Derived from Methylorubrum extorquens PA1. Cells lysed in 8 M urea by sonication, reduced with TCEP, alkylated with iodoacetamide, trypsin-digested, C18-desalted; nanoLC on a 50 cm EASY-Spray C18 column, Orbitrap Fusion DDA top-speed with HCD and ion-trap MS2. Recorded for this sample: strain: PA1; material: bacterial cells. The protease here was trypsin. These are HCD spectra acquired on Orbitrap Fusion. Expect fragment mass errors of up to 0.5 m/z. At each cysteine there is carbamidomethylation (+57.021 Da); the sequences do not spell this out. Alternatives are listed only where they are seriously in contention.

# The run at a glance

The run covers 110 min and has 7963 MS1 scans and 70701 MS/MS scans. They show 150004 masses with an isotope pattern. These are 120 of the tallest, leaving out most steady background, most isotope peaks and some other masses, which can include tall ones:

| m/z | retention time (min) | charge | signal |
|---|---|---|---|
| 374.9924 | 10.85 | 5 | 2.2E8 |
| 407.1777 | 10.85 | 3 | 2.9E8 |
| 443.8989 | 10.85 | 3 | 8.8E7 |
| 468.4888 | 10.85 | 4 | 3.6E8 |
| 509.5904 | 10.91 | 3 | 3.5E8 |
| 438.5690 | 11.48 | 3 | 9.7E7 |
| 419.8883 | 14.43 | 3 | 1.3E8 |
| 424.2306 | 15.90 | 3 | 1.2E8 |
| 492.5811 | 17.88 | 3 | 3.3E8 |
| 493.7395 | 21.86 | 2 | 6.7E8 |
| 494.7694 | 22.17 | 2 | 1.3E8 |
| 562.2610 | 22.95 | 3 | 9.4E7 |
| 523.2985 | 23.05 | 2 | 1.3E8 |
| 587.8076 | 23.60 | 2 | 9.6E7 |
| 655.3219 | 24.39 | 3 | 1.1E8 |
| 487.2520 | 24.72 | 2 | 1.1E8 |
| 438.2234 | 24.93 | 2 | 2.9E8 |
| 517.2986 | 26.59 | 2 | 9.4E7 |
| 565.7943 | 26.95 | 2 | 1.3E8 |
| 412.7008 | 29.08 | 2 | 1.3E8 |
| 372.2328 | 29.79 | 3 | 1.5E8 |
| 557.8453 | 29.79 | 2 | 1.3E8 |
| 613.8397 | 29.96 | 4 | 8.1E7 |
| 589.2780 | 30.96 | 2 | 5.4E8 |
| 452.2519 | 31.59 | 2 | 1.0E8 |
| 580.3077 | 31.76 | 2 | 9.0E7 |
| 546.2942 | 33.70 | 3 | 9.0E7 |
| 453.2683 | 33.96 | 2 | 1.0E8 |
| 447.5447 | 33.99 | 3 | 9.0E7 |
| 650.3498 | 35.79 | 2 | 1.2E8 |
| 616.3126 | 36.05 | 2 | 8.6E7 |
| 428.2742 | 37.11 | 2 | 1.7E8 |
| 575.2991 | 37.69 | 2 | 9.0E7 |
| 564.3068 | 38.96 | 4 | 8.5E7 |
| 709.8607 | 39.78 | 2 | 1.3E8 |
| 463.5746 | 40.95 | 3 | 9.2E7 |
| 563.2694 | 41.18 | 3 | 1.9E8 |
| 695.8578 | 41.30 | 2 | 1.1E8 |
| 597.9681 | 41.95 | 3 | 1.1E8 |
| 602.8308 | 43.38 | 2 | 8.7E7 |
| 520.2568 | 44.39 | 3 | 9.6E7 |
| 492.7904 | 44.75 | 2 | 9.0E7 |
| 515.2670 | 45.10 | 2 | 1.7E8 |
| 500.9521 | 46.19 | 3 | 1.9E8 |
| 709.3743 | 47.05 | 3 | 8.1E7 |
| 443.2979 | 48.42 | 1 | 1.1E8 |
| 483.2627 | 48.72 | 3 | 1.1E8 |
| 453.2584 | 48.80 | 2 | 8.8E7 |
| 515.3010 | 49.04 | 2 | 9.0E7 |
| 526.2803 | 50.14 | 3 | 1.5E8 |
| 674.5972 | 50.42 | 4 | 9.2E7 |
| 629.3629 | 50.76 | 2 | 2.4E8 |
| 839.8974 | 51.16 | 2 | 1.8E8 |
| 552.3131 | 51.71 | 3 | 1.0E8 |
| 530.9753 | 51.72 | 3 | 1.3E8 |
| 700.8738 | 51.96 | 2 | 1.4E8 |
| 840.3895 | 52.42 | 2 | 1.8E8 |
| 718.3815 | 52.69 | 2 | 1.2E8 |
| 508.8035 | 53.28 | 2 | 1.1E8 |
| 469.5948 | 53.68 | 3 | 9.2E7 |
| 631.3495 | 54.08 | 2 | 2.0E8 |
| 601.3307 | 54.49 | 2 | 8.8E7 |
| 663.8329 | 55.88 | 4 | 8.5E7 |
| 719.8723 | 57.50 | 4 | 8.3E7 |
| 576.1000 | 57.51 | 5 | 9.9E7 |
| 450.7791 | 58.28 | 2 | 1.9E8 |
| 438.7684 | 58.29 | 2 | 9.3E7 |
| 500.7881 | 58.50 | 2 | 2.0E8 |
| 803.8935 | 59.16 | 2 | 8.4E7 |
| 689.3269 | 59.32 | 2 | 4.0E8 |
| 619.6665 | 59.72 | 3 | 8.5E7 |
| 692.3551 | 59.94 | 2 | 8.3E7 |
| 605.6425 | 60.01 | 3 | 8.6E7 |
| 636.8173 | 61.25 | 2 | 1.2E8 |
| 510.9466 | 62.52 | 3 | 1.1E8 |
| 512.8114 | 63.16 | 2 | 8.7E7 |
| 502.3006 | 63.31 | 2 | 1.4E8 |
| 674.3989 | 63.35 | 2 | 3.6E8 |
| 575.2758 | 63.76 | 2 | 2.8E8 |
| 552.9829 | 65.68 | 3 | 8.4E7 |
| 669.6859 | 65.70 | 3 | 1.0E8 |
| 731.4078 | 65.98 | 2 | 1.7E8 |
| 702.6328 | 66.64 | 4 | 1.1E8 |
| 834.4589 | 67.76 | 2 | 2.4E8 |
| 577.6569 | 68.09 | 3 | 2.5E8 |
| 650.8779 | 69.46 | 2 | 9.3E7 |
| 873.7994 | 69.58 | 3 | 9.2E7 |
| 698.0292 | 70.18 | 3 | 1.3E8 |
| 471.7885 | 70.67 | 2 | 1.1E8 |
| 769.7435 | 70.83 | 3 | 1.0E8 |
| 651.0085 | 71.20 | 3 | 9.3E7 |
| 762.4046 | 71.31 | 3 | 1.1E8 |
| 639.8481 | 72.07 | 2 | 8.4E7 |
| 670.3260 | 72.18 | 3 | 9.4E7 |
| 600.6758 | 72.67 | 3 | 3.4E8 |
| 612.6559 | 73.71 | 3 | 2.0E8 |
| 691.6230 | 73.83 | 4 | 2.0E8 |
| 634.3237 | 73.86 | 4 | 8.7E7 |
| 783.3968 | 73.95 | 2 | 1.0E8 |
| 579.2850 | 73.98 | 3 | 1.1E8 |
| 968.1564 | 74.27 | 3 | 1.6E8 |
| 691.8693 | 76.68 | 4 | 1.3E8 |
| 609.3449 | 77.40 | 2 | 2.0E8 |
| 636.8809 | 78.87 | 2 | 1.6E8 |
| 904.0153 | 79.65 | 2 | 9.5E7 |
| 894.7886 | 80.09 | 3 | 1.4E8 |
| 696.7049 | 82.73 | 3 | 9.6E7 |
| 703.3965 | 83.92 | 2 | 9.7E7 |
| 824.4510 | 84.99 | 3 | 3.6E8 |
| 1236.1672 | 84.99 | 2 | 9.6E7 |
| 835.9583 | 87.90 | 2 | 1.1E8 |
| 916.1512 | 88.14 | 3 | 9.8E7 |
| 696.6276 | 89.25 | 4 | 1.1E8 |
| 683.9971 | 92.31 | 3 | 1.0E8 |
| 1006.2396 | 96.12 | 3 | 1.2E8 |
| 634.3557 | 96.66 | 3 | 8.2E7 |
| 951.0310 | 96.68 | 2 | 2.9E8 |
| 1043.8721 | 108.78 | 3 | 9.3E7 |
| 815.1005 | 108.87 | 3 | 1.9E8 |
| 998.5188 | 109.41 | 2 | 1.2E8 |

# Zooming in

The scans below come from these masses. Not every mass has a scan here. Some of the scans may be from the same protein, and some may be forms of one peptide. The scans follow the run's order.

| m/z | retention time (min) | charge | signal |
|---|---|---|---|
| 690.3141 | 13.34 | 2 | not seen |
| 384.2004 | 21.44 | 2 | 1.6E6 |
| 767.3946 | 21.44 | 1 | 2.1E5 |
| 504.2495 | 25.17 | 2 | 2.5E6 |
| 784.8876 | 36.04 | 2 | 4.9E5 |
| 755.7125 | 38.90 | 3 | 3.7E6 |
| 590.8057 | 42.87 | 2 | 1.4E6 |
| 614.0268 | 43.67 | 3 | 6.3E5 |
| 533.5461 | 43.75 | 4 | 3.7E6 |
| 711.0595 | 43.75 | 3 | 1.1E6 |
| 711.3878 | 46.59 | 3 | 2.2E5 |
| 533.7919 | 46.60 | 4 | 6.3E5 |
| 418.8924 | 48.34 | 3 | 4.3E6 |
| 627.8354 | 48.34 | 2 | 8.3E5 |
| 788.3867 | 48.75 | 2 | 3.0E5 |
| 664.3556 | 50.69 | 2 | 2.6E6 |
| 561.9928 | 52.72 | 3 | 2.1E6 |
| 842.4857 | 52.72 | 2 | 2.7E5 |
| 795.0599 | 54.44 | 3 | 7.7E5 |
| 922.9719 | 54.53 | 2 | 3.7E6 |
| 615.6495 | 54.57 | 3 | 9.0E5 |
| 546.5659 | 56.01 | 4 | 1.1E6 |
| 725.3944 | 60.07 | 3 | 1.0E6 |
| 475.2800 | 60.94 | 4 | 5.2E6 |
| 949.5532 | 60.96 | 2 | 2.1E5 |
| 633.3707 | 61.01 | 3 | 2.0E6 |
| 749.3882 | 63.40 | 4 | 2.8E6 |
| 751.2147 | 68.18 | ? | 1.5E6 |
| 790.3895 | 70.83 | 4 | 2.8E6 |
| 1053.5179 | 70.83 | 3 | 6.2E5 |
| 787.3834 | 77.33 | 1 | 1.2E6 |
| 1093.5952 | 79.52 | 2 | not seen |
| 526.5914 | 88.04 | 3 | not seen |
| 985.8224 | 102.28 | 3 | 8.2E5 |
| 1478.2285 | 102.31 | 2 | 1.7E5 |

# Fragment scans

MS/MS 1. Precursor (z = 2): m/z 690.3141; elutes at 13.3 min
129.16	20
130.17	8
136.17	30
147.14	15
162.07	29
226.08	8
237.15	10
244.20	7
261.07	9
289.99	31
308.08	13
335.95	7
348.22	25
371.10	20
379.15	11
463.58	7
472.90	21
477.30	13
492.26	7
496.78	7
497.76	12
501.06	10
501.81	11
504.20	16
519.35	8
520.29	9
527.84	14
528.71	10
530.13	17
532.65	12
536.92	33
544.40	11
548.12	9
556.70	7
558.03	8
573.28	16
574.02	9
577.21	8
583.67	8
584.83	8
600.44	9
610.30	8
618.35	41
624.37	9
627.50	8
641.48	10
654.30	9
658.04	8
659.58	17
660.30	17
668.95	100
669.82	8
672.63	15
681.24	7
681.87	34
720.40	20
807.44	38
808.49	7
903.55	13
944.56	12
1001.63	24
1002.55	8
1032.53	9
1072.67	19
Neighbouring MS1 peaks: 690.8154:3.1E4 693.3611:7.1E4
Identified fragments: y1 147.14, y2 261.07, y3 348.22, y4 477.30, y7 720.40, y8 807.44, y9 944.56, y9(2+) 472.90, y10 1001.63, y11 1072.67, y11(2+) 536.92, y12(2+) 618.35, b2 308.08, b3 379.15, b5 573.28, b6 660.30, b9 903.55, b10 1032.53, y1-H2O 129.16, y2-NH3 244.20, y10-H2O(2+) 492.26, precursor-H2O(2+) 681.24, imm. Y 136.17, y8 isotope 808.49, y10 isotope 1002.55
Possible identities:
1. [+43.0058]-TYAGHSTAAESNK (probable, 85%)
Source protein: Methylmalonyl-CoA mutase, large subunit (Mchl_0334, B7KYZ8, Methylorubrum extorquens)

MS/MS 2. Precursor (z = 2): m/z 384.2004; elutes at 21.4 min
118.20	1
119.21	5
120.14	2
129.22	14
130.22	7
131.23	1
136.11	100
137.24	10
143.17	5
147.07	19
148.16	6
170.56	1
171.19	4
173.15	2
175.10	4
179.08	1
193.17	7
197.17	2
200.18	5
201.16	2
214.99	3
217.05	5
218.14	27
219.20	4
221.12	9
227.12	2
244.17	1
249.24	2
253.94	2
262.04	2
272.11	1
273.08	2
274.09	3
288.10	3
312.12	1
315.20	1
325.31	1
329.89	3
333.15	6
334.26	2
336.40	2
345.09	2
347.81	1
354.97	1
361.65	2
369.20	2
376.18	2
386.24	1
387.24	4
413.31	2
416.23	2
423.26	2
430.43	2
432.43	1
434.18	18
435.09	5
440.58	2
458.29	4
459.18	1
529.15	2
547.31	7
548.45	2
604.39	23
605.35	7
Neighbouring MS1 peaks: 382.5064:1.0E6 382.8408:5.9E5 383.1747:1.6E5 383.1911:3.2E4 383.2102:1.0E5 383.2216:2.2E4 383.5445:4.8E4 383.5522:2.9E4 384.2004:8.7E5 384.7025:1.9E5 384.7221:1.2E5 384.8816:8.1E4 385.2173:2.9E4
Identified fragments: y1 147.07, y2 218.14, y3 333.15, y4 434.18, y5 547.31, y5(2+) 274.09, y6 604.39, b2 221.12, y1-H2O 129.22, y2-H2O 200.18, y4-H2O 416.23, a2 193.17, y5 isotope 548.45, y6 isotope 605.35
Possible identities:
1. YGITDAK (secure, 99%)
Source protein: Methylmalonyl-CoA mutase, large subunit (Mchl_0334, B7KYZ8, Methylorubrum extorquens)

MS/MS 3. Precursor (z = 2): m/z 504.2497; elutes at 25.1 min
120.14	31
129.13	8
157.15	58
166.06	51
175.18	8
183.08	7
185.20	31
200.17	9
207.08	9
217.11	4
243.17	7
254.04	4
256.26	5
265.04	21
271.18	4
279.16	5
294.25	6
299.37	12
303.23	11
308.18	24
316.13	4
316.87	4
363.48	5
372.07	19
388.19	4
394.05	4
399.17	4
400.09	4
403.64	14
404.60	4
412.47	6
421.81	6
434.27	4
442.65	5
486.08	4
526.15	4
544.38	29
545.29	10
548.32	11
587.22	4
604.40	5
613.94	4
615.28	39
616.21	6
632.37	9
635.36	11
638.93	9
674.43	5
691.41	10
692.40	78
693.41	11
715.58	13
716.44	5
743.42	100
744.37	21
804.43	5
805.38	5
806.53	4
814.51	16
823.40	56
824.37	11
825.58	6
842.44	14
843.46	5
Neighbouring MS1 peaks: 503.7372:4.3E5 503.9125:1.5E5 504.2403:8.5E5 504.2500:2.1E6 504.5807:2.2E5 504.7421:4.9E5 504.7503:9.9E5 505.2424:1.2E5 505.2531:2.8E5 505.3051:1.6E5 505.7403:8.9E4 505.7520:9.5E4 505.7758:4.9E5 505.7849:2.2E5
Identified fragments: y1 166.06, y2 265.04, b2 271.18, b3 400.09, b5 544.38, b6 615.28, b6(2+) 308.18, b7 743.42, b8 842.44, b2-NH3 254.04, b5-H2O 526.15, a1 129.13, a2 243.17, a3 372.07, imm. F 120.14, b5 isotope 545.29, b6 isotope 616.21, b7 isotope 744.37, b8 isotope 843.46
Possible identities:
1. RNESGAQVF (secure, 99%)
Source protein: Methylmalonyl-CoA mutase, large subunit (Mchl_0334, B7KYZ8, Methylorubrum extorquens)

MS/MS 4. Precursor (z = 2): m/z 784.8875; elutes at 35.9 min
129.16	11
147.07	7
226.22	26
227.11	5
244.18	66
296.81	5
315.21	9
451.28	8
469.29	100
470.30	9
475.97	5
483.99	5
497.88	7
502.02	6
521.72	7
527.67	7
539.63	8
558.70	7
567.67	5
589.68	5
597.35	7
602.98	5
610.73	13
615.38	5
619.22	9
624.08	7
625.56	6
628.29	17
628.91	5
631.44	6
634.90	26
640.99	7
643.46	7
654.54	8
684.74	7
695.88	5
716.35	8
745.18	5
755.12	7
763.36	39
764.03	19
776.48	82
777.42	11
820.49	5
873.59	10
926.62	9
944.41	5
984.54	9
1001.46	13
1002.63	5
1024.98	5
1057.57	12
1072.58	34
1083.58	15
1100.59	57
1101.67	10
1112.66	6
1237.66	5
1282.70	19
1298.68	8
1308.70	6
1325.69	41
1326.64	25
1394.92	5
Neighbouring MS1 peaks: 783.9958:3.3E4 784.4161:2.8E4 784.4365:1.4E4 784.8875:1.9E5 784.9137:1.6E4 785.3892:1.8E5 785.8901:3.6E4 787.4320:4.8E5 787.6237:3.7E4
Identified fragments: y1 147.07, y2 244.18, y3 315.21, y5 469.29, y7 625.56, y10 926.62, y12 1112.66, y13(2+) 634.90, b6 643.46, b8 873.59, b9 944.41, b10 1001.46, b11 1100.59, b13(2+) 628.29, b14 1325.69, y1-H2O 129.16, y2-H2O 226.22, y5-H2O 451.28, b10-NH3 984.54, b11-NH3 1083.58, b13-NH3 1237.66, b14-NH3 1308.70, b14-H2O(2+) 654.54, a6 615.38, a7 716.35, a11 1072.58, y5 isotope 470.30, b10 isotope 1002.63, b11 isotope 1101.67, b14 isotope 1326.64
Possible identities:
1. [+43.0058]-AADRADTEAGVPGAPK (favoured, 65%)
Source protein: Methylmalonyl-CoA mutase, large subunit (Mchl_0334, B7KYZ8, Methylorubrum extorquens), if the peptide is right

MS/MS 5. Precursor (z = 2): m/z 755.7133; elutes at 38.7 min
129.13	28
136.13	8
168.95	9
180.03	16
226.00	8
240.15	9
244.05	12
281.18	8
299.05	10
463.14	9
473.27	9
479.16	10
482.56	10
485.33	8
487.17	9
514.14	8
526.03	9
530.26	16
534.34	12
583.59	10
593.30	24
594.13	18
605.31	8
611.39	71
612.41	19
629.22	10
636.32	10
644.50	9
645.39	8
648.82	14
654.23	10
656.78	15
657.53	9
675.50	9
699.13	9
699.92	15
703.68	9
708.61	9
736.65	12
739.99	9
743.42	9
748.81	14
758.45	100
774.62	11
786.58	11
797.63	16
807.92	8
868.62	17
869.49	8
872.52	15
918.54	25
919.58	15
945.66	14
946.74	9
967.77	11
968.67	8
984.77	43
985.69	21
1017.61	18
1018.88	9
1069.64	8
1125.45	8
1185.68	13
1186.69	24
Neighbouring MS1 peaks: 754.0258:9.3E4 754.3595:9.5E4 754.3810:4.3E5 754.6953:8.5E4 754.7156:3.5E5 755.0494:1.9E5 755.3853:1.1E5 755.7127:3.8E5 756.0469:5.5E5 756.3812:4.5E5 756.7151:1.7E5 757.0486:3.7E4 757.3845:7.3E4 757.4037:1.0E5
Identified fragments: none
Possible identities: no confident match

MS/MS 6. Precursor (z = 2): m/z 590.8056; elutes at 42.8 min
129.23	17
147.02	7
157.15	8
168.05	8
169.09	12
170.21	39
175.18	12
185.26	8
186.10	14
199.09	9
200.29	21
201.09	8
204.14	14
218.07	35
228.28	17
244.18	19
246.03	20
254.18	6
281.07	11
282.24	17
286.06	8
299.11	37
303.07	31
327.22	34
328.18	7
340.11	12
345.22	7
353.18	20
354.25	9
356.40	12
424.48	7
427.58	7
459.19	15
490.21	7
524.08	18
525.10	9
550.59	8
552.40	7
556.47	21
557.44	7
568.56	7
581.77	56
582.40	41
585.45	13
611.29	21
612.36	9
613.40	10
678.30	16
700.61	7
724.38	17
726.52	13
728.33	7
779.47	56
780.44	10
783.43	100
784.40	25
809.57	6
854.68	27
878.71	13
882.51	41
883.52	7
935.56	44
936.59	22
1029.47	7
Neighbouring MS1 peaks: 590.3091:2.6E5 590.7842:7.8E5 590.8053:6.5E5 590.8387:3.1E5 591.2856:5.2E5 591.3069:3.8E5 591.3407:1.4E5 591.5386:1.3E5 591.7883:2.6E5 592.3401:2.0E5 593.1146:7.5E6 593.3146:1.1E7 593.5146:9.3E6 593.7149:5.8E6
Identified fragments: y1 147.02, y2 244.18, y3 345.22, y6 678.30, y7 779.47, y9 935.56, b2 246.03, b3 303.07, y3-H2O 327.22, y4-H2O 490.21, b3-NH3 286.06, a2 218.07, precursor-H2O(2+) 581.77, y7 isotope 780.44, y9 isotope 936.59
Possible identities:
1. NMGVTAVYTPK (secure, 99%)
Source protein: Methylmalonyl-CoA mutase, large subunit (Mchl_0334, B7KYZ8, Methylorubrum extorquens)

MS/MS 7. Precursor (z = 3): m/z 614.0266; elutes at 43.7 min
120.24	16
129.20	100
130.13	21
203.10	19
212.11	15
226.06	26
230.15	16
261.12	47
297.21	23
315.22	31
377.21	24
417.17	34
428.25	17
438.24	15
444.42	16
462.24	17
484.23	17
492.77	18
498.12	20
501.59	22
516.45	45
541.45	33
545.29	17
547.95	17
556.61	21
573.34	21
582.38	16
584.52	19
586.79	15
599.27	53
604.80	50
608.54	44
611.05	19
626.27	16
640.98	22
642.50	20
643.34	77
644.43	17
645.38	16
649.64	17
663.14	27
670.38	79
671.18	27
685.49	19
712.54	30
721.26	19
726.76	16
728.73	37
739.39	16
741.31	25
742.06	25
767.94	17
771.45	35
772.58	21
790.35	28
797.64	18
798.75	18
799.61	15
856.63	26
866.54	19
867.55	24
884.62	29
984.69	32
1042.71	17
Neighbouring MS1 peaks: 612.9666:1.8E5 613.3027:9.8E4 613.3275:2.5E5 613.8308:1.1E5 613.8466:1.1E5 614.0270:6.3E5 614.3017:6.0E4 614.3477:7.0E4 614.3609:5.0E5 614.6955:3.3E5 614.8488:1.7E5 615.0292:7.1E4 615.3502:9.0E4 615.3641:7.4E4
Identified fragments: y2 261.12, y4 417.17, y5 516.45, y7 728.73, y8 856.63, y10 1042.71, b5 541.45, b6 670.38, b9 984.69, b12(2+) 663.14, b13(2+) 712.54, b14(2+) 741.31, b10-H2O(2+) 547.95, a1 or y1-H2O 129.20, b6 isotope 671.18
Possible identities:
1. RISAIEKGEQIVVGVNK (secure, 99%)
Source protein: Methylmalonyl-CoA mutase, large subunit (Mchl_0334, B7KYZ8, Methylorubrum extorquens)

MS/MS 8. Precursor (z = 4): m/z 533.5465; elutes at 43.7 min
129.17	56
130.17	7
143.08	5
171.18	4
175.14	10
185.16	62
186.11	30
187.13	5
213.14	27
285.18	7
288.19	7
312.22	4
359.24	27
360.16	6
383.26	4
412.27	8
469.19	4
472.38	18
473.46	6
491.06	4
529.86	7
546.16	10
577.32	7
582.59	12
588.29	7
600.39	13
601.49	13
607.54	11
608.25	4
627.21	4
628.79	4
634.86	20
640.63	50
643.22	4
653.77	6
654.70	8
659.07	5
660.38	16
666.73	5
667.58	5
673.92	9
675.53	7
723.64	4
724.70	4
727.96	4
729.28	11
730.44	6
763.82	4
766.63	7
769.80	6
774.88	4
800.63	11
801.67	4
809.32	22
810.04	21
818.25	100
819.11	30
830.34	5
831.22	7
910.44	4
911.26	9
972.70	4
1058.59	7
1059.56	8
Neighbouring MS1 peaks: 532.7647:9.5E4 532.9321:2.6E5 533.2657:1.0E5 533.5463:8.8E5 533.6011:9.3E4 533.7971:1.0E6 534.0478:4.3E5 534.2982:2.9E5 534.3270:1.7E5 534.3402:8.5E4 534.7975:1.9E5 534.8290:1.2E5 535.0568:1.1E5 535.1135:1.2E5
Identified fragments: y1 175.14, y2 288.19, y3 359.24, y4 472.38, y5 600.39, y6 729.28, y7 800.63, y10 1058.59, y10(2+) 529.86, y16(2+) 818.25, y18(2+) 910.44, y18(3+) 607.54, y19(3+) 640.63, b2 213.14, b3 312.22, b16(2+) 766.63, b17(2+) 830.34, a2 185.16, y3 isotope 360.16, y4 isotope 473.46, y6 isotope 730.44, y7 isotope 801.67
Possible identities:
1. LVVGKPGLDGHSNGAEQIALR (secure, 99%)
Source protein: Methylmalonyl-CoA mutase, large subunit (Mchl_0334, B7KYZ8, Methylorubrum extorquens)

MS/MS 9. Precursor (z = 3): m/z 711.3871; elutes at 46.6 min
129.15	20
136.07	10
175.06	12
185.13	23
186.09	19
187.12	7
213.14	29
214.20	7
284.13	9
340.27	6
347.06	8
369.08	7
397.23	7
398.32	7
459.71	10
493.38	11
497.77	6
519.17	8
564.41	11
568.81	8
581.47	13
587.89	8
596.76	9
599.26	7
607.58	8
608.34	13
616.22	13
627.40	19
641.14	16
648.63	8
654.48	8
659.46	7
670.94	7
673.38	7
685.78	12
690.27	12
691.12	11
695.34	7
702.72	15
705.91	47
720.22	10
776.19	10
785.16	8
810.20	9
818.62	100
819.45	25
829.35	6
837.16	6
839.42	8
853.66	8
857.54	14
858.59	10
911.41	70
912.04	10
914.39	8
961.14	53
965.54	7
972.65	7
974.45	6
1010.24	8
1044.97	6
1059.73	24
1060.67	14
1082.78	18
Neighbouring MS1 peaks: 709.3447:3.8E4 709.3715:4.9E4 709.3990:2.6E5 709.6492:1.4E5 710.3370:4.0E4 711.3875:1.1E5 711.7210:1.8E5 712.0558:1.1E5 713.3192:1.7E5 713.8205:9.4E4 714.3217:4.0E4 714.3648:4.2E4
Against scan 8, this peptide measures about 0.98 Da heavier. Shared peaks include scan 8's b2, y1 and y16(2+).
Identified fragments: y1 175.06, y8 857.54, y9 972.65, y10 1059.73, y12(2+) 627.40, y16(2+) 818.62, y18(2+) 911.41, y20(2+) 1010.24, b2 213.14, b4 369.08, b15(2+) 702.72, y8-H2O 839.42, a3 284.13, a2 or b4(2+) 185.13, y10 isotope 1060.67
Possible identities:
1. LVVGKPGLDGHSN[+0.9840]GAEQIALR (probable, 95%)
Source protein: Methylmalonyl-CoA mutase, large subunit (Mchl_0334, B7KYZ8, Methylorubrum extorquens)

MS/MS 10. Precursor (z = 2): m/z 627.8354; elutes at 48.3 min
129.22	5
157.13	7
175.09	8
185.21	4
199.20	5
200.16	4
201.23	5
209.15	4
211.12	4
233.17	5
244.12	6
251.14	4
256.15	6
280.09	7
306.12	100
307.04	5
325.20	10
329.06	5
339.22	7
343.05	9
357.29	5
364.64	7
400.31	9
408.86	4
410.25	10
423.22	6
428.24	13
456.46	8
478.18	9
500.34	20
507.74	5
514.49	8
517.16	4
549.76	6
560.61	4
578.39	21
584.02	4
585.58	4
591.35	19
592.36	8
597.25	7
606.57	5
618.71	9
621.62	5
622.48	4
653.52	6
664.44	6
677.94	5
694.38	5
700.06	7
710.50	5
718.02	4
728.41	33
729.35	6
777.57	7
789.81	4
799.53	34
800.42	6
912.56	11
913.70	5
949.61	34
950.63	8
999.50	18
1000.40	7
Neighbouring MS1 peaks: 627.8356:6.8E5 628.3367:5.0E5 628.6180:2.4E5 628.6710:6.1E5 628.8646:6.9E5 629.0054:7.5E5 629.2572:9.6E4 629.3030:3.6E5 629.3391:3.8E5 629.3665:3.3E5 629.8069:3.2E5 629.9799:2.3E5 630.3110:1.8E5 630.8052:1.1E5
Identified fragments: y1 175.09, y2 306.12, y4 478.18, y5 591.35, y6 728.41, y7 799.53, y7(2+) 400.31, y8 912.56, y9 999.50, y9(2+) 500.34, y11(2+) 578.39, b3 256.15, b4 343.05, b5 456.46, b7 664.44, b8 777.57, b10 949.61, y6-H2O 710.50, b4-H2O 325.20, a2 129.22, a5 428.24, precursor-H2O(2+) 618.71, y5 isotope 592.36, y6 isotope 729.35, y7 isotope 800.42, y8 isotope 913.70, b10 isotope 950.63, y9 isotope 1000.40
Possible identities:
1. VGVSIAHLGDMR (secure, 99%)
Source protein: Methylmalonyl-CoA mutase, large subunit (Mchl_0334, B7KYZ8, Methylorubrum extorquens)

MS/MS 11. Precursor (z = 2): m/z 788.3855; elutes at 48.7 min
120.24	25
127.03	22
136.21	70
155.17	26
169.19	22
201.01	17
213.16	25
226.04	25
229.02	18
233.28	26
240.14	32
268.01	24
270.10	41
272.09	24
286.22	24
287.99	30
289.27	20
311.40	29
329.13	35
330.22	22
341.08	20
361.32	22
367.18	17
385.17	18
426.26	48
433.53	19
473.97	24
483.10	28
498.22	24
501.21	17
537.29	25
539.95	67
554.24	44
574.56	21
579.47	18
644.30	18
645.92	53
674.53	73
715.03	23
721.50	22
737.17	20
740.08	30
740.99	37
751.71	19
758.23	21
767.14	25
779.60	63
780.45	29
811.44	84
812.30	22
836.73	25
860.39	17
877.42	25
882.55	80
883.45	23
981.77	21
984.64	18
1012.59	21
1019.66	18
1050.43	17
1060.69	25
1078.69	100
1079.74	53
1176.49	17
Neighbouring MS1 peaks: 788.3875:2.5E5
Identified fragments: y2 289.27, y3 426.26, y5 554.24, y7 811.44, y8 882.55, y9 981.77, y10 1078.69, y10(2+) 539.95, y12(2+) 645.92, y13(2+) 674.53, b2 229.02, b3 286.22, b5 498.22, y5-NH3 537.29, a2 201.01, precursor-H2O(2+) 779.60, y7 isotope 812.30, y8 isotope 883.45, y10 isotope 1079.74
Possible identities:
1. IDGPDPVAAWGAHNR (secure, 99%)
Source protein: Peptidase M29 aminopeptidase II (Mchl_3780, B7KX74, Methylorubrum extorquens)

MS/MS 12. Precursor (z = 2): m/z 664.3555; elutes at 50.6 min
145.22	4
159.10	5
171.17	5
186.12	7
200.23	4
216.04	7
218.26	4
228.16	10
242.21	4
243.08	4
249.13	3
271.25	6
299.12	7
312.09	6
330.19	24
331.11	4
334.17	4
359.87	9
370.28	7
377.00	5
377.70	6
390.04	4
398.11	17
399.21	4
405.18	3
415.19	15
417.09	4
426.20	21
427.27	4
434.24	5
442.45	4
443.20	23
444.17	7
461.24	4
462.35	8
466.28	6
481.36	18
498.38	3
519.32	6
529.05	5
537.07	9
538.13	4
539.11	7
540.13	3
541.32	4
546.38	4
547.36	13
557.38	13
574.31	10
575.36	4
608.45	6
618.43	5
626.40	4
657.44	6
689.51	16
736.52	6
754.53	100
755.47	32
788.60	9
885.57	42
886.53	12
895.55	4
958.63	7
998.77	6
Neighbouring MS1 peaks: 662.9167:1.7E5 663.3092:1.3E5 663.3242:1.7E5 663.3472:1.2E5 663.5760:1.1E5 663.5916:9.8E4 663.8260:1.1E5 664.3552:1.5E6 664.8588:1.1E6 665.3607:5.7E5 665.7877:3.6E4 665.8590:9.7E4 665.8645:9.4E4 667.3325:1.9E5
Identified fragments: y2 218.26, y7 657.44, y8 754.53, y9 885.57, b2 145.22, b3 216.04, b4 330.19, b5 443.20, b6 574.31, y2-H2O 200.23, y3-H2O 271.25, y8-H2O 736.52, b4-H2O 312.09, b5-NH3 426.20, a5 415.19, a6 546.38, b5-NH3 isotope 427.27, b5 isotope 444.17, b6 isotope 575.36, y8 isotope 755.47, y9 isotope 886.53
Possible identities:
1. SGANIMPPSIAAAK (secure, 99%)
Source protein: Methylmalonyl-CoA mutase, large subunit (Mchl_0334, B7KYZ8, Methylorubrum extorquens)

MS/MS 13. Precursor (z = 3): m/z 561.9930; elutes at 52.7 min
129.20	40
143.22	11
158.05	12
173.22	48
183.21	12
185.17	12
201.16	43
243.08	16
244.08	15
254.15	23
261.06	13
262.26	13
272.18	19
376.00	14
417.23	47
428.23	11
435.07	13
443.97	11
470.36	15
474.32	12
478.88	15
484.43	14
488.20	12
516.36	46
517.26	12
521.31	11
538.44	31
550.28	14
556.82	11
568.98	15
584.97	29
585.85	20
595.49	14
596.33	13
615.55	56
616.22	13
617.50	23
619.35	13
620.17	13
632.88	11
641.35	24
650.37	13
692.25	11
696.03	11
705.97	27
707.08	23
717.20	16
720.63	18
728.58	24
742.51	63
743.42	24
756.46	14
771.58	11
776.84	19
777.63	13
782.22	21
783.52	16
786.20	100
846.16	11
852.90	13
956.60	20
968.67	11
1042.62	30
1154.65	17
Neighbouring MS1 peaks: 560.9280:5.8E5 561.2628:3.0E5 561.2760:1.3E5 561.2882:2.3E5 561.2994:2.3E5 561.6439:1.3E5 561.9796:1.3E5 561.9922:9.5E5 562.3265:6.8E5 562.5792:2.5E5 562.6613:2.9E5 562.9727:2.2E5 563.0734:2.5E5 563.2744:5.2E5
Compared with scan 7, this peptide measures about 156.10 Da lighter. Shared peaks include scan 7's y2, y4, y5, y7 and y10. Moved by the same mass, divided by the ion's charge: scan 7's b12(2+) to 584.97 (b11(2+) here).
Identified fragments: y2 261.06, y4 417.23, y5 516.36, y6 615.55, y7 728.58, y10 1042.62, y12(2+) 650.37, y14(2+) 742.51, y15(2+) 786.20, b2 201.16, b3 272.18, b9 956.60, b9(2+) 478.88, b11(2+) 584.97, y1-H2O 129.20, b3-H2O 254.15, a2 173.22, y5 isotope 517.26
Possible identities:
1. ISAIEKGEQIVVGVNK (secure, 99%)
Source protein: Methylmalonyl-CoA mutase, large subunit (Mchl_0334, B7KYZ8, Methylorubrum extorquens)

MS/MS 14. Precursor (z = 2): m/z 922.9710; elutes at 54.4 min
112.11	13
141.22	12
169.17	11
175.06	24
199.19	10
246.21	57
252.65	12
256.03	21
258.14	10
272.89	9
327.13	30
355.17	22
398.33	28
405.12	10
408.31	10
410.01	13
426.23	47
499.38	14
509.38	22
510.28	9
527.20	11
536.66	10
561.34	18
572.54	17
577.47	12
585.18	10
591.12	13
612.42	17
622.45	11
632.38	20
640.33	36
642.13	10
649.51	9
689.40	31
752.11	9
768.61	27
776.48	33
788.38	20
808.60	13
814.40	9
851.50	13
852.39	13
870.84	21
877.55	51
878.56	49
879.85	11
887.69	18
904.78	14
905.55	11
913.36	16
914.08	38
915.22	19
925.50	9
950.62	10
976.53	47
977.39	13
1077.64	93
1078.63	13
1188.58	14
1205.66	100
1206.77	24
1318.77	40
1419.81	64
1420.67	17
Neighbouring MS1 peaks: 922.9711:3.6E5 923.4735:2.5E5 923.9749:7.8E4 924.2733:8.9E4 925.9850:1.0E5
Identified fragments: y1 175.06, y2 246.21, y5 561.34, y6 632.38, y7 689.40, y8 776.48, y9 877.55, y10 976.53, y11 1077.64, y12 1205.66, y13 1318.77, y14 1419.81, y16(2+) 788.38, y18(2+) 887.69, b2 169.17, b4 327.13, b5 426.23, b7 640.33, b8 768.61, y12-NH3 1188.58, b5-H2O 408.31, b6-H2O 509.38, b7-H2O 622.45, b9-H2O 851.50, b10-H2O 950.62, a2 141.22, a5 398.33, a6 499.38, a7 612.42, precursor-H2O(2+) 914.08, b6-H2O isotope 510.28, y10 isotope 977.39, y11 isotope 1078.63, y12 isotope 1206.77, y14 isotope 1420.67
Possible identities:
1. APTGVTLQTVTSGAAEDAR (secure, 99%)
Source protein: Methylmalonyl-CoA mutase, large subunit (Mchl_0334, B7KYZ8, Methylorubrum extorquens)

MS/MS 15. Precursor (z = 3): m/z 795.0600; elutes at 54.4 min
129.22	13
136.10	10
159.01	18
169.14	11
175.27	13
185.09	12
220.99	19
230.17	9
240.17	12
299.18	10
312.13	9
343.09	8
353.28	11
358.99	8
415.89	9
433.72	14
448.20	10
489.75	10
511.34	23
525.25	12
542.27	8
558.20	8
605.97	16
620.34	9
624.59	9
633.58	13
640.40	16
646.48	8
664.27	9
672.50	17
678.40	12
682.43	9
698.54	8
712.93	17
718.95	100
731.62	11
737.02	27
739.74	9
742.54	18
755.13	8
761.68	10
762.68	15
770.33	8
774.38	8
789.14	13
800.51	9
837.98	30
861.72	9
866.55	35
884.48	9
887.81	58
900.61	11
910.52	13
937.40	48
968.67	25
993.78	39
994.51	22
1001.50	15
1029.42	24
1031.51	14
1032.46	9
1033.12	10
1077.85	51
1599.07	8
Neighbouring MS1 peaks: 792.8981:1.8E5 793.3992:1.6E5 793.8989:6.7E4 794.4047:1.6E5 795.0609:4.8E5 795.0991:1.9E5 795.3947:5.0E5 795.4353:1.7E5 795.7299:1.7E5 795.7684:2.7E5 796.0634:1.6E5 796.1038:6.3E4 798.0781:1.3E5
Identified fragments: y1 175.27, y2 312.13, y4 525.25, y5 640.40, y7 866.55, y7(2+) 433.72, y8 994.51, y17(2+) 968.67, b2 220.99, b4 448.20, b10 1031.51, b9-H2O 900.61, b8 or y15(2+) 861.72, precursor-H2O(3+) 789.14, imm. Y 136.10
Possible identities:
1. YGVQVNSLGLTEQQPEN[+0.9840]NVHR (probable, 90%)
2. YGVQVNSLGLTEQQPENN[+0.9840]VHR (outside chance, 5%)
These differ only in where the modification sits.
Source protein: Methylmalonyl-CoA mutase, large subunit (Mchl_0334, B7KYZ8, Methylorubrum extorquens)

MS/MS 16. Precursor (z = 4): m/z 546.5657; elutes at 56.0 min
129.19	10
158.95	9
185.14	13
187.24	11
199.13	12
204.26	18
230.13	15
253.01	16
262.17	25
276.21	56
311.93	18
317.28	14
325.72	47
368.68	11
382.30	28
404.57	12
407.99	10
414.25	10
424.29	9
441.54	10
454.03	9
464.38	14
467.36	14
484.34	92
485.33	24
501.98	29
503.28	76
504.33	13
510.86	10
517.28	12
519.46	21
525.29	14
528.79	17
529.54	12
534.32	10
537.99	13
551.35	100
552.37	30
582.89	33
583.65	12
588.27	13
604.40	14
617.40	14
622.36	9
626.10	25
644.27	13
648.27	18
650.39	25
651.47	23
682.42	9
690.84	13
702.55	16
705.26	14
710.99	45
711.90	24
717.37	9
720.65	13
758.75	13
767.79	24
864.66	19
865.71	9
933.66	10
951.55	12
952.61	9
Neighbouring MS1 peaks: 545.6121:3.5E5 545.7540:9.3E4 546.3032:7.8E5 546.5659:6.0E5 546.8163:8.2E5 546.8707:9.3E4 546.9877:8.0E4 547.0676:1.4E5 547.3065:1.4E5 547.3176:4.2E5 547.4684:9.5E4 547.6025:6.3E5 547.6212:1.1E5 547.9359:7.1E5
Identified fragments: y4 484.34, y6 720.65, y8 864.66, y9 951.55, y12(2+) 626.10, y13(2+) 682.42, y14(2+) 710.99, y15(2+) 767.79, b4 414.25, b5 551.35, b5(2+) 276.21, b6 650.39, b6(2+) 325.72, b7(2+) 382.30, b9 933.66, b10(2+) 510.86, b9(2+) or y4-NH3 467.36, b5-NH3 or b16(3+) 534.32, y4 isotope 485.33, b5 isotope 552.37, y8 isotope 865.71, y9 isotope 952.61
Possible identities:
1. ERGAHVIGLSVLSGSHVPLVR (secure, 99%)
Source protein: Methylmalonyl-CoA mutase, large subunit (Mchl_0334, B7KYZ8, Methylorubrum extorquens)

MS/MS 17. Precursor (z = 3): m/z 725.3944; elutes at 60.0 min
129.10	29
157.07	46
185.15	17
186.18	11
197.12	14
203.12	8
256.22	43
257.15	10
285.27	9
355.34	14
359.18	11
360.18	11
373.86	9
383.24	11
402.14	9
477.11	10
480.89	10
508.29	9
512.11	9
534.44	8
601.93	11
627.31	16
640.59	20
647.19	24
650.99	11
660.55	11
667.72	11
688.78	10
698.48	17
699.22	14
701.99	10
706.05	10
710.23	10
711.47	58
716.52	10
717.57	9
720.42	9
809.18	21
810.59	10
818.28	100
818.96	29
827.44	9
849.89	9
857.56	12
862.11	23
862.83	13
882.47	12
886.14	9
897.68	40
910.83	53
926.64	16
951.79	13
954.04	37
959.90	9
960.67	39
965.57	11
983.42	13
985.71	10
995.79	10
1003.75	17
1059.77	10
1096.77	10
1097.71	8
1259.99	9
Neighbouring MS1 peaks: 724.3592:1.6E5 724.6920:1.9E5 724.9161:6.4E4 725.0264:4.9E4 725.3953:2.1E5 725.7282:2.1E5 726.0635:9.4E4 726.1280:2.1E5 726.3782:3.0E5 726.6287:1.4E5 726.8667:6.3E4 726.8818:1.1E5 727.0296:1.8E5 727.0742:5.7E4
Identified fragments: y3 359.18, y8 857.56, y12(2+) 627.31, y16(2+) 818.28, y18(2+) 910.83, y19(2+) 959.90, y19(3+) 640.59, b1 157.07, b2 256.22, b3 355.34, b12(3+) 402.14, y6-H2O 711.47, a1 129.10
Possible identities:
1. [+43.0058]-LVVGKPGLDGHSNGAEQIALR (uncertain, 40%)
Source protein: Methylmalonyl-CoA mutase, large subunit (Mchl_0334, B7KYZ8, Methylorubrum extorquens), if the peptide is right

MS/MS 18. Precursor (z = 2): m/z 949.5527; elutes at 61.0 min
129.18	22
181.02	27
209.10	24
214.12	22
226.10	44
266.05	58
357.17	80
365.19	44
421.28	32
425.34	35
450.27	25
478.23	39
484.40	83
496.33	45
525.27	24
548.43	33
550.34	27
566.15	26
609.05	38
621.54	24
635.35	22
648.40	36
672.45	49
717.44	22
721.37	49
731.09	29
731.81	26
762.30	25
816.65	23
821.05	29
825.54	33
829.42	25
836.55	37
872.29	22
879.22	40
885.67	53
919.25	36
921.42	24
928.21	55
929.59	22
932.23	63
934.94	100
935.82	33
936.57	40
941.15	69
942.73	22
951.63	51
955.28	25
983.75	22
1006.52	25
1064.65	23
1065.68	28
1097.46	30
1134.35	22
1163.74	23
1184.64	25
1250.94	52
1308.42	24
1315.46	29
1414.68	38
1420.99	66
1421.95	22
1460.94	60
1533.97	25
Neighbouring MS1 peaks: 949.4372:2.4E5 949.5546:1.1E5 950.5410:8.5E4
Compared with scan 16, this peptide measures about 285.14 Da lighter. The peaks in common include scan 16's y4 and y9. Moved by the same mass: scan 16's b4 to 129.18 (b2 here), b5 to 266.05 (b3 here), b6 to 365.19 (b4 here), b9 to 648.40 (b7 here).
Identified fragments: y4 484.40, y9 951.63, y10 1064.65, y11 1163.74, y12 1250.94, y14 1420.99, y15 1533.97, y17(2+) 885.67, y18(2+) 921.42, b2 129.18, b3 266.05, b4 365.19, b5 478.23, b7 648.40, b15 1414.68, b8-H2O 717.44, b10-H2O 929.59, a5 450.27, a11 1006.52, y14 isotope 1421.95
Possible identities:
1. GAHVIGLSVLSGSHVPLVR (secure, 99%)
Source protein: Methylmalonyl-CoA mutase, large subunit (Mchl_0334, B7KYZ8, Methylorubrum extorquens)

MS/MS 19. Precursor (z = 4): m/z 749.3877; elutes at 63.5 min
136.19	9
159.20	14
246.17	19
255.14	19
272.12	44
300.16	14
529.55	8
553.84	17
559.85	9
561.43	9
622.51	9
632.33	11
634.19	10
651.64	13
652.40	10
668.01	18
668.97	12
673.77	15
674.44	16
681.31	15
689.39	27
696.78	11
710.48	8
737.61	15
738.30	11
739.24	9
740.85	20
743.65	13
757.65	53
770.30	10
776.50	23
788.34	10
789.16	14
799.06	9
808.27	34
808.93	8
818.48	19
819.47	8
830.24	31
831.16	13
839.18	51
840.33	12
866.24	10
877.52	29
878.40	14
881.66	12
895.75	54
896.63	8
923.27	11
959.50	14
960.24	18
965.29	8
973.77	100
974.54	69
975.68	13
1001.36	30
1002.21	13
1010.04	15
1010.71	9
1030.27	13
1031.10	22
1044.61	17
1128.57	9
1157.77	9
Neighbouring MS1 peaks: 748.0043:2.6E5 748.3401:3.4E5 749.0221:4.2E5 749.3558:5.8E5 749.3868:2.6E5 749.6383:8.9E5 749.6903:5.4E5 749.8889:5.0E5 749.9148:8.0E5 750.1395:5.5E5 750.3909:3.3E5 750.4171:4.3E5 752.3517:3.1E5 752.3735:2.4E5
Compared with scan 14, the neutral mass is about 1149.59 Da heavier. Recurring here: scan 14's y2, y5, y6, y7, y8 and y9.
Identified fragments: y2 246.17, y5 561.43, y6 632.33, y7 689.39, y8 776.50, y9 877.52, y19(2+) 923.27, b16(2+) 895.75, b18(2+) 1010.04, y20(3+) or b18-H2O(3+) 668.01, y16(2+) or b14(2+) 788.34, y17(2+) or b15(2+) 839.18, b17(2+) or y10-NH3 959.50, y20(2+) or b18-H2O(2+) 1001.36, imm. Y 136.19, y9 isotope 878.40
Possible identities:
1. LREVFGEYRAPTGVTLQTVTSGAAEDAR (secure, 98%)
Source protein: Methylmalonyl-CoA mutase, large subunit (Mchl_0334, B7KYZ8, Methylorubrum extorquens)

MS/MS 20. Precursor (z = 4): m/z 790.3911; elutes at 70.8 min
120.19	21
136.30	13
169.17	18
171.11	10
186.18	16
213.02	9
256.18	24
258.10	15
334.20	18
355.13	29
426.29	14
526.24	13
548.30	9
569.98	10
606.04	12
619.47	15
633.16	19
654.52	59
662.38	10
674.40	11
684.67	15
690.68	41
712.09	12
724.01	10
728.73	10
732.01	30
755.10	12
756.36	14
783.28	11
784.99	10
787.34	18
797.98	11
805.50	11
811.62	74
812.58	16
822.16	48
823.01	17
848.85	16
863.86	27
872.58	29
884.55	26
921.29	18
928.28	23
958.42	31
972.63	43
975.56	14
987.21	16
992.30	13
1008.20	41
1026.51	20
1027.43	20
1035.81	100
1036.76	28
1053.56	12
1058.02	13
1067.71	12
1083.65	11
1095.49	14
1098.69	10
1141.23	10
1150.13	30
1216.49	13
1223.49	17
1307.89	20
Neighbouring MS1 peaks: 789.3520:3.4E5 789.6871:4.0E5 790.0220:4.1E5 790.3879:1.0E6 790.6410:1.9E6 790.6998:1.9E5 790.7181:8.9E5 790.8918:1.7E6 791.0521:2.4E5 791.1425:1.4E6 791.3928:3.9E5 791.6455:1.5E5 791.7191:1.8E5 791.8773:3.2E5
Identified fragments: y10 1095.49, y11(2+) 606.04, y12(2+) 654.52, y13(2+) 712.09, y15(2+) 822.16, y18(2+) 987.21, y19(2+) 1035.81, y19(3+) 690.68, y22(2+) 1223.49, b2 186.18, b16(2+) 787.34, b6-H2O 526.24, y10(2+) or y15(3+) 548.30, y16(2+) or y24(3+) 872.58, y9 or y27(3+) 958.42, y12 or y24(2+) 1307.89, imm. F 120.19, imm. Y 136.30
Possible identities:
1. GQTGLSVAFDLPTQTGYDPDHELARGEVGK (probable, 90%)
Source protein: Methylmalonyl-CoA mutase, large subunit (Mchl_0334, B7KYZ8, Methylorubrum extorquens)

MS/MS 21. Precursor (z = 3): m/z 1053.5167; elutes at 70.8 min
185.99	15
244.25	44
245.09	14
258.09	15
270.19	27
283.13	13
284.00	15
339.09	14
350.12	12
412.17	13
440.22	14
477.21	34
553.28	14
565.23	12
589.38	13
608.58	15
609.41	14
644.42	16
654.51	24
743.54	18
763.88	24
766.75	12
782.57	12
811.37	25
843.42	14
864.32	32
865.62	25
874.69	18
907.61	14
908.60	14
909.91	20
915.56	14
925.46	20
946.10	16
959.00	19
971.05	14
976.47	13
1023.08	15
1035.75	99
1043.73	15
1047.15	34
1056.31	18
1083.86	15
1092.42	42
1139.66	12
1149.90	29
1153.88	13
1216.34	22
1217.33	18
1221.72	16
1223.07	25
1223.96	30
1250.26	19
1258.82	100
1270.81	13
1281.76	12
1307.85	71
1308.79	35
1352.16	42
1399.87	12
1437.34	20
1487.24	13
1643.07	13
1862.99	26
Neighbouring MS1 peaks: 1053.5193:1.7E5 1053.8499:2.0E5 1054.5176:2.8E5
Same neutral mass as scan 20, at another charge and at about the same time. The peaks in common include scan 20's b2, y12(2+), y19(2+) and y22(2+).
Identified fragments: y12 1307.85, y12(2+) 654.51, y19(2+) 1035.75, y20(2+) 1092.42, y21(2+) 1149.90, y21(3+) 766.75, y22(2+) 1223.07, y23(2+) 1258.82, y28(2+) 1487.24, b2 185.99, b10 976.47, b26(3+) 909.91, b3-NH3 270.19, b5-NH3 440.22, b9-H2O 843.42, y12 isotope 1308.79
Possible identities:
1. GQTGLSVAFDLPTQTGYDPDHELARGEVGK (probable, 90%)
Source protein: Methylmalonyl-CoA mutase, large subunit (Mchl_0334, B7KYZ8, Methylorubrum extorquens)

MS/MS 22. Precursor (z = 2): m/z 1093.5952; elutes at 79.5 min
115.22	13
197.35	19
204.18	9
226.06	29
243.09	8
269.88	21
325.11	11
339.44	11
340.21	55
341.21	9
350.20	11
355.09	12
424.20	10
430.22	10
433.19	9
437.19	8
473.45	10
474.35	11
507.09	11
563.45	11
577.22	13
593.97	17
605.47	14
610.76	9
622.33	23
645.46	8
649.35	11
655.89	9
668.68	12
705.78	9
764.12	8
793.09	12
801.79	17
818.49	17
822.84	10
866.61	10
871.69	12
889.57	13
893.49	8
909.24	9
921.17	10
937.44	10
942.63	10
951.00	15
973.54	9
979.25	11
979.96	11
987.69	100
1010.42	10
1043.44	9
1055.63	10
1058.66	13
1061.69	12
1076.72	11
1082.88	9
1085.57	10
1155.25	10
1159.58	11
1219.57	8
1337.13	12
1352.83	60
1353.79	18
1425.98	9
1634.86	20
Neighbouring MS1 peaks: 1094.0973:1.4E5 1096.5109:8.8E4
Identified fragments: y4 430.22, y8 871.69, y9 942.63, y10 1055.63, y13 1352.83, y16 1634.86, y19(2+) 987.69, b6 649.35, b14-H2O 1425.98, y13 isotope 1353.79
Possible identities:
1. LVPQNPANPVTLAQAIEGEPK (probable, 90%)
Source protein: DNA polymerase III subunit alpha (dnaE, A0AAX3WHV2, Methylorubrum extorquens)

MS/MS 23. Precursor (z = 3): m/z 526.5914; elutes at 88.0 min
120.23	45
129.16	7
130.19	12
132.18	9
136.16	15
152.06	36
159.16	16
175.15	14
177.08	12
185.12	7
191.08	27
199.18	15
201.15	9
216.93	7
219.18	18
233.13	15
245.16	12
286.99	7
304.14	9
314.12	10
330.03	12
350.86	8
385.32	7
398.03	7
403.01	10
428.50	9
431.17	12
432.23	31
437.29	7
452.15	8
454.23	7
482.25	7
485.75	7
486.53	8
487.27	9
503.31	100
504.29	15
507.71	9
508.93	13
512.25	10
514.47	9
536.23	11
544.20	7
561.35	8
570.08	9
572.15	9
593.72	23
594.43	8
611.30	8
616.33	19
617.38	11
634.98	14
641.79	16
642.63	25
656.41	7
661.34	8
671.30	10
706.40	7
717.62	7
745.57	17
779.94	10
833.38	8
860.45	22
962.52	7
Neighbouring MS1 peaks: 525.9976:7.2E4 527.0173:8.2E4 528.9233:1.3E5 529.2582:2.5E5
Identified fragments: y1 175.15, y2 304.14, y3 432.23, y4 503.31, y5 616.33, y7 860.45, b2 219.18, b7 833.38, b8 962.52, b2-H2O 201.15, b6-H2O(2+) 350.86, a2 191.08, imm. F 120.23, imm. W 159.16, y4 isotope 504.29
Possible identities:
1. AFAELWDEIAQER (secure, 99%)
Source protein: Methylmalonyl-CoA mutase, large subunit (Mchl_0334, B7KYZ8, Methylorubrum extorquens)

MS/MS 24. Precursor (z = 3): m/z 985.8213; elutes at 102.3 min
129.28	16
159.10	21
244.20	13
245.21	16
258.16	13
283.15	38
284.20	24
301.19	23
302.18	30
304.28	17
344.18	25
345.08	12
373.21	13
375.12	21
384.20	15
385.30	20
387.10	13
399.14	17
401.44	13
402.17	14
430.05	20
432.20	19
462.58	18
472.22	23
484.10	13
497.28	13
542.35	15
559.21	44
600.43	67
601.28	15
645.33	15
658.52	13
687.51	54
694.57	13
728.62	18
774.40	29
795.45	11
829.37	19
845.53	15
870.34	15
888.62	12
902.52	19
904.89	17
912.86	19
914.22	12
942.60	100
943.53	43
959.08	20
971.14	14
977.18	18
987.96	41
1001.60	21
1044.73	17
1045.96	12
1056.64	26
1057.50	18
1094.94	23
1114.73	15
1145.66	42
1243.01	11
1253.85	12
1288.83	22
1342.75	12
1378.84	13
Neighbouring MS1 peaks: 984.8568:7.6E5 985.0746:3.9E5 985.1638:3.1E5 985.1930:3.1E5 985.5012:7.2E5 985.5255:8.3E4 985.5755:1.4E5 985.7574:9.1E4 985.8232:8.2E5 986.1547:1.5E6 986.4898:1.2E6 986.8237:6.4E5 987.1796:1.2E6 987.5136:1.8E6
Identified fragments: y2 304.28, y6 600.43, y7 687.51, y8 774.40, y9 845.53, y10 942.60, y11 1056.64, y14 1342.75, y15(2+) 728.62, y18(2+) 870.34, b2 129.28, b3 244.20, b5 559.21, b8 902.52, b9 1001.60, imm. W 159.10, y6 isotope 601.28, y10 isotope 943.53, y11 isotope 1057.50
Possible identities:
1. GADWEPFVVTDGLLITGQNPASSGPAAER (secure, 99%)
Source protein: ThiJ/PfpI domain protein (Mchl_4837, B7KSD5, Methylorubrum extorquens)

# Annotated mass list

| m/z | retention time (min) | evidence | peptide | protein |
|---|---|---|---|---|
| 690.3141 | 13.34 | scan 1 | [+43.0058]-TYAGHSTAAESNK | Methylmalonyl-CoA mutase, large subunit (B7KYZ8) |
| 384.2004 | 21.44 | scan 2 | YGITDAK | Methylmalonyl-CoA mutase, large subunit (B7KYZ8) |
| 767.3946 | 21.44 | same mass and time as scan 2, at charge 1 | YGITDAK | Methylmalonyl-CoA mutase, large subunit (B7KYZ8) |
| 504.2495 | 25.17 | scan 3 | RNESGAQVF | Methylmalonyl-CoA mutase, large subunit (B7KYZ8) |
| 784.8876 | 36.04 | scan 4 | [+43.0058]-AADRADTEAGVPGAPK (uncertain) | Methylmalonyl-CoA mutase, large subunit (B7KYZ8), if the peptide is right |
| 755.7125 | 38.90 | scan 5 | not assigned | - |
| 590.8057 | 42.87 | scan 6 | NMGVTAVYTPK | Methylmalonyl-CoA mutase, large subunit (B7KYZ8) |
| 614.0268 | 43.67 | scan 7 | RISAIEKGEQIVVGVNK | Methylmalonyl-CoA mutase, large subunit (B7KYZ8) |
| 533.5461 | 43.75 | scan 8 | LVVGKPGLDGHSNGAEQIALR | Methylmalonyl-CoA mutase, large subunit (B7KYZ8) |
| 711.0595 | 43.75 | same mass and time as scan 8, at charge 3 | LVVGKPGLDGHSNGAEQIALR | Methylmalonyl-CoA mutase, large subunit (B7KYZ8) |
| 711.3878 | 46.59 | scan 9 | LVVGKPGLDGHSN[+0.9840]GAEQIALR | Methylmalonyl-CoA mutase, large subunit (B7KYZ8) |
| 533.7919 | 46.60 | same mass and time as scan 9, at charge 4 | LVVGKPGLDGHSN[+0.9840]GAEQIALR | Methylmalonyl-CoA mutase, large subunit (B7KYZ8) |
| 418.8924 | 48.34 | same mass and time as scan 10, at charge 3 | VGVSIAHLGDMR | Methylmalonyl-CoA mutase, large subunit (B7KYZ8) |
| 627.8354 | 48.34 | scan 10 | VGVSIAHLGDMR | Methylmalonyl-CoA mutase, large subunit (B7KYZ8) |
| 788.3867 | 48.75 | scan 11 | IDGPDPVAAWGAHNR | Peptidase M29 aminopeptidase II (B7KX74) |
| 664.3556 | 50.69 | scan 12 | SGANIMPPSIAAAK | Methylmalonyl-CoA mutase, large subunit (B7KYZ8) |
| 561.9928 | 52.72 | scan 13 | ISAIEKGEQIVVGVNK | Methylmalonyl-CoA mutase, large subunit (B7KYZ8) |
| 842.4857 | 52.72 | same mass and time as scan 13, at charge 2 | ISAIEKGEQIVVGVNK | Methylmalonyl-CoA mutase, large subunit (B7KYZ8) |
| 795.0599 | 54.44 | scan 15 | YGVQVNSLGLTEQQPEN[+0.9840]NVHR (site uncertain) | Methylmalonyl-CoA mutase, large subunit (B7KYZ8) |
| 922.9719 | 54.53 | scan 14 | APTGVTLQTVTSGAAEDAR | Methylmalonyl-CoA mutase, large subunit (B7KYZ8) |
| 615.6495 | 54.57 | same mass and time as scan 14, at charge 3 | APTGVTLQTVTSGAAEDAR | Methylmalonyl-CoA mutase, large subunit (B7KYZ8) |
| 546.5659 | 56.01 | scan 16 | ERGAHVIGLSVLSGSHVPLVR | Methylmalonyl-CoA mutase, large subunit (B7KYZ8) |
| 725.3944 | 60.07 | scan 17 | [+43.0058]-LVVGKPGLDGHSNGAEQIALR (only a guess) | Methylmalonyl-CoA mutase, large subunit (B7KYZ8), if the peptide is right |
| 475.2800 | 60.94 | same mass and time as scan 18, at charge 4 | GAHVIGLSVLSGSHVPLVR | Methylmalonyl-CoA mutase, large subunit (B7KYZ8) |
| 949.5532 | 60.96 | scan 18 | GAHVIGLSVLSGSHVPLVR | Methylmalonyl-CoA mutase, large subunit (B7KYZ8) |
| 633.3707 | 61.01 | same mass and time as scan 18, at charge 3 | GAHVIGLSVLSGSHVPLVR | Methylmalonyl-CoA mutase, large subunit (B7KYZ8) |
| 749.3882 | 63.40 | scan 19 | LREVFGEYRAPTGVTLQTVTSGAAEDAR | Methylmalonyl-CoA mutase, large subunit (B7KYZ8) |
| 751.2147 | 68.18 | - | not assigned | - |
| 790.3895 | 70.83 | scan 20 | GQTGLSVAFDLPTQTGYDPDHELARGEVGK | Methylmalonyl-CoA mutase, large subunit (B7KYZ8) |
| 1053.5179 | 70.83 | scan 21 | GQTGLSVAFDLPTQTGYDPDHELARGEVGK | Methylmalonyl-CoA mutase, large subunit (B7KYZ8) |
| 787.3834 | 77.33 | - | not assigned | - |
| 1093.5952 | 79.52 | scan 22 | LVPQNPANPVTLAQAIEGEPK | dnaE |
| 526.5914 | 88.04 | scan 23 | AFAELWDEIAQER | Methylmalonyl-CoA mutase, large subunit (B7KYZ8) |
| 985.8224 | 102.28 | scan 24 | GADWEPFVVTDGLLITGQNPASSGPAAER | ThiJ/PfpI domain protein (B7KSD5) |
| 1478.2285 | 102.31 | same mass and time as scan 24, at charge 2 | GADWEPFVVTDGLLITGQNPASSGPAAER | ThiJ/PfpI domain protein (B7KSD5) |

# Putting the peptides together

- Scans 1, 2, 3, 6, 7, 8, 9, 10, 12, 13, 14, 15, 16, 18, 19, 20, 21 and 23: 16 peptides of Methylmalonyl-CoA mutase, large subunit (Mchl_0334, B7KYZ8, Methylorubrum extorquens). These scans cover residues 20-32, 41-82, 239-258, 264-284, 393-409, 465-478, 490-517, 533-553, 579-599, 631-641 and 680-688 of its 688 residues. Scans 4 and 17 may belong here too.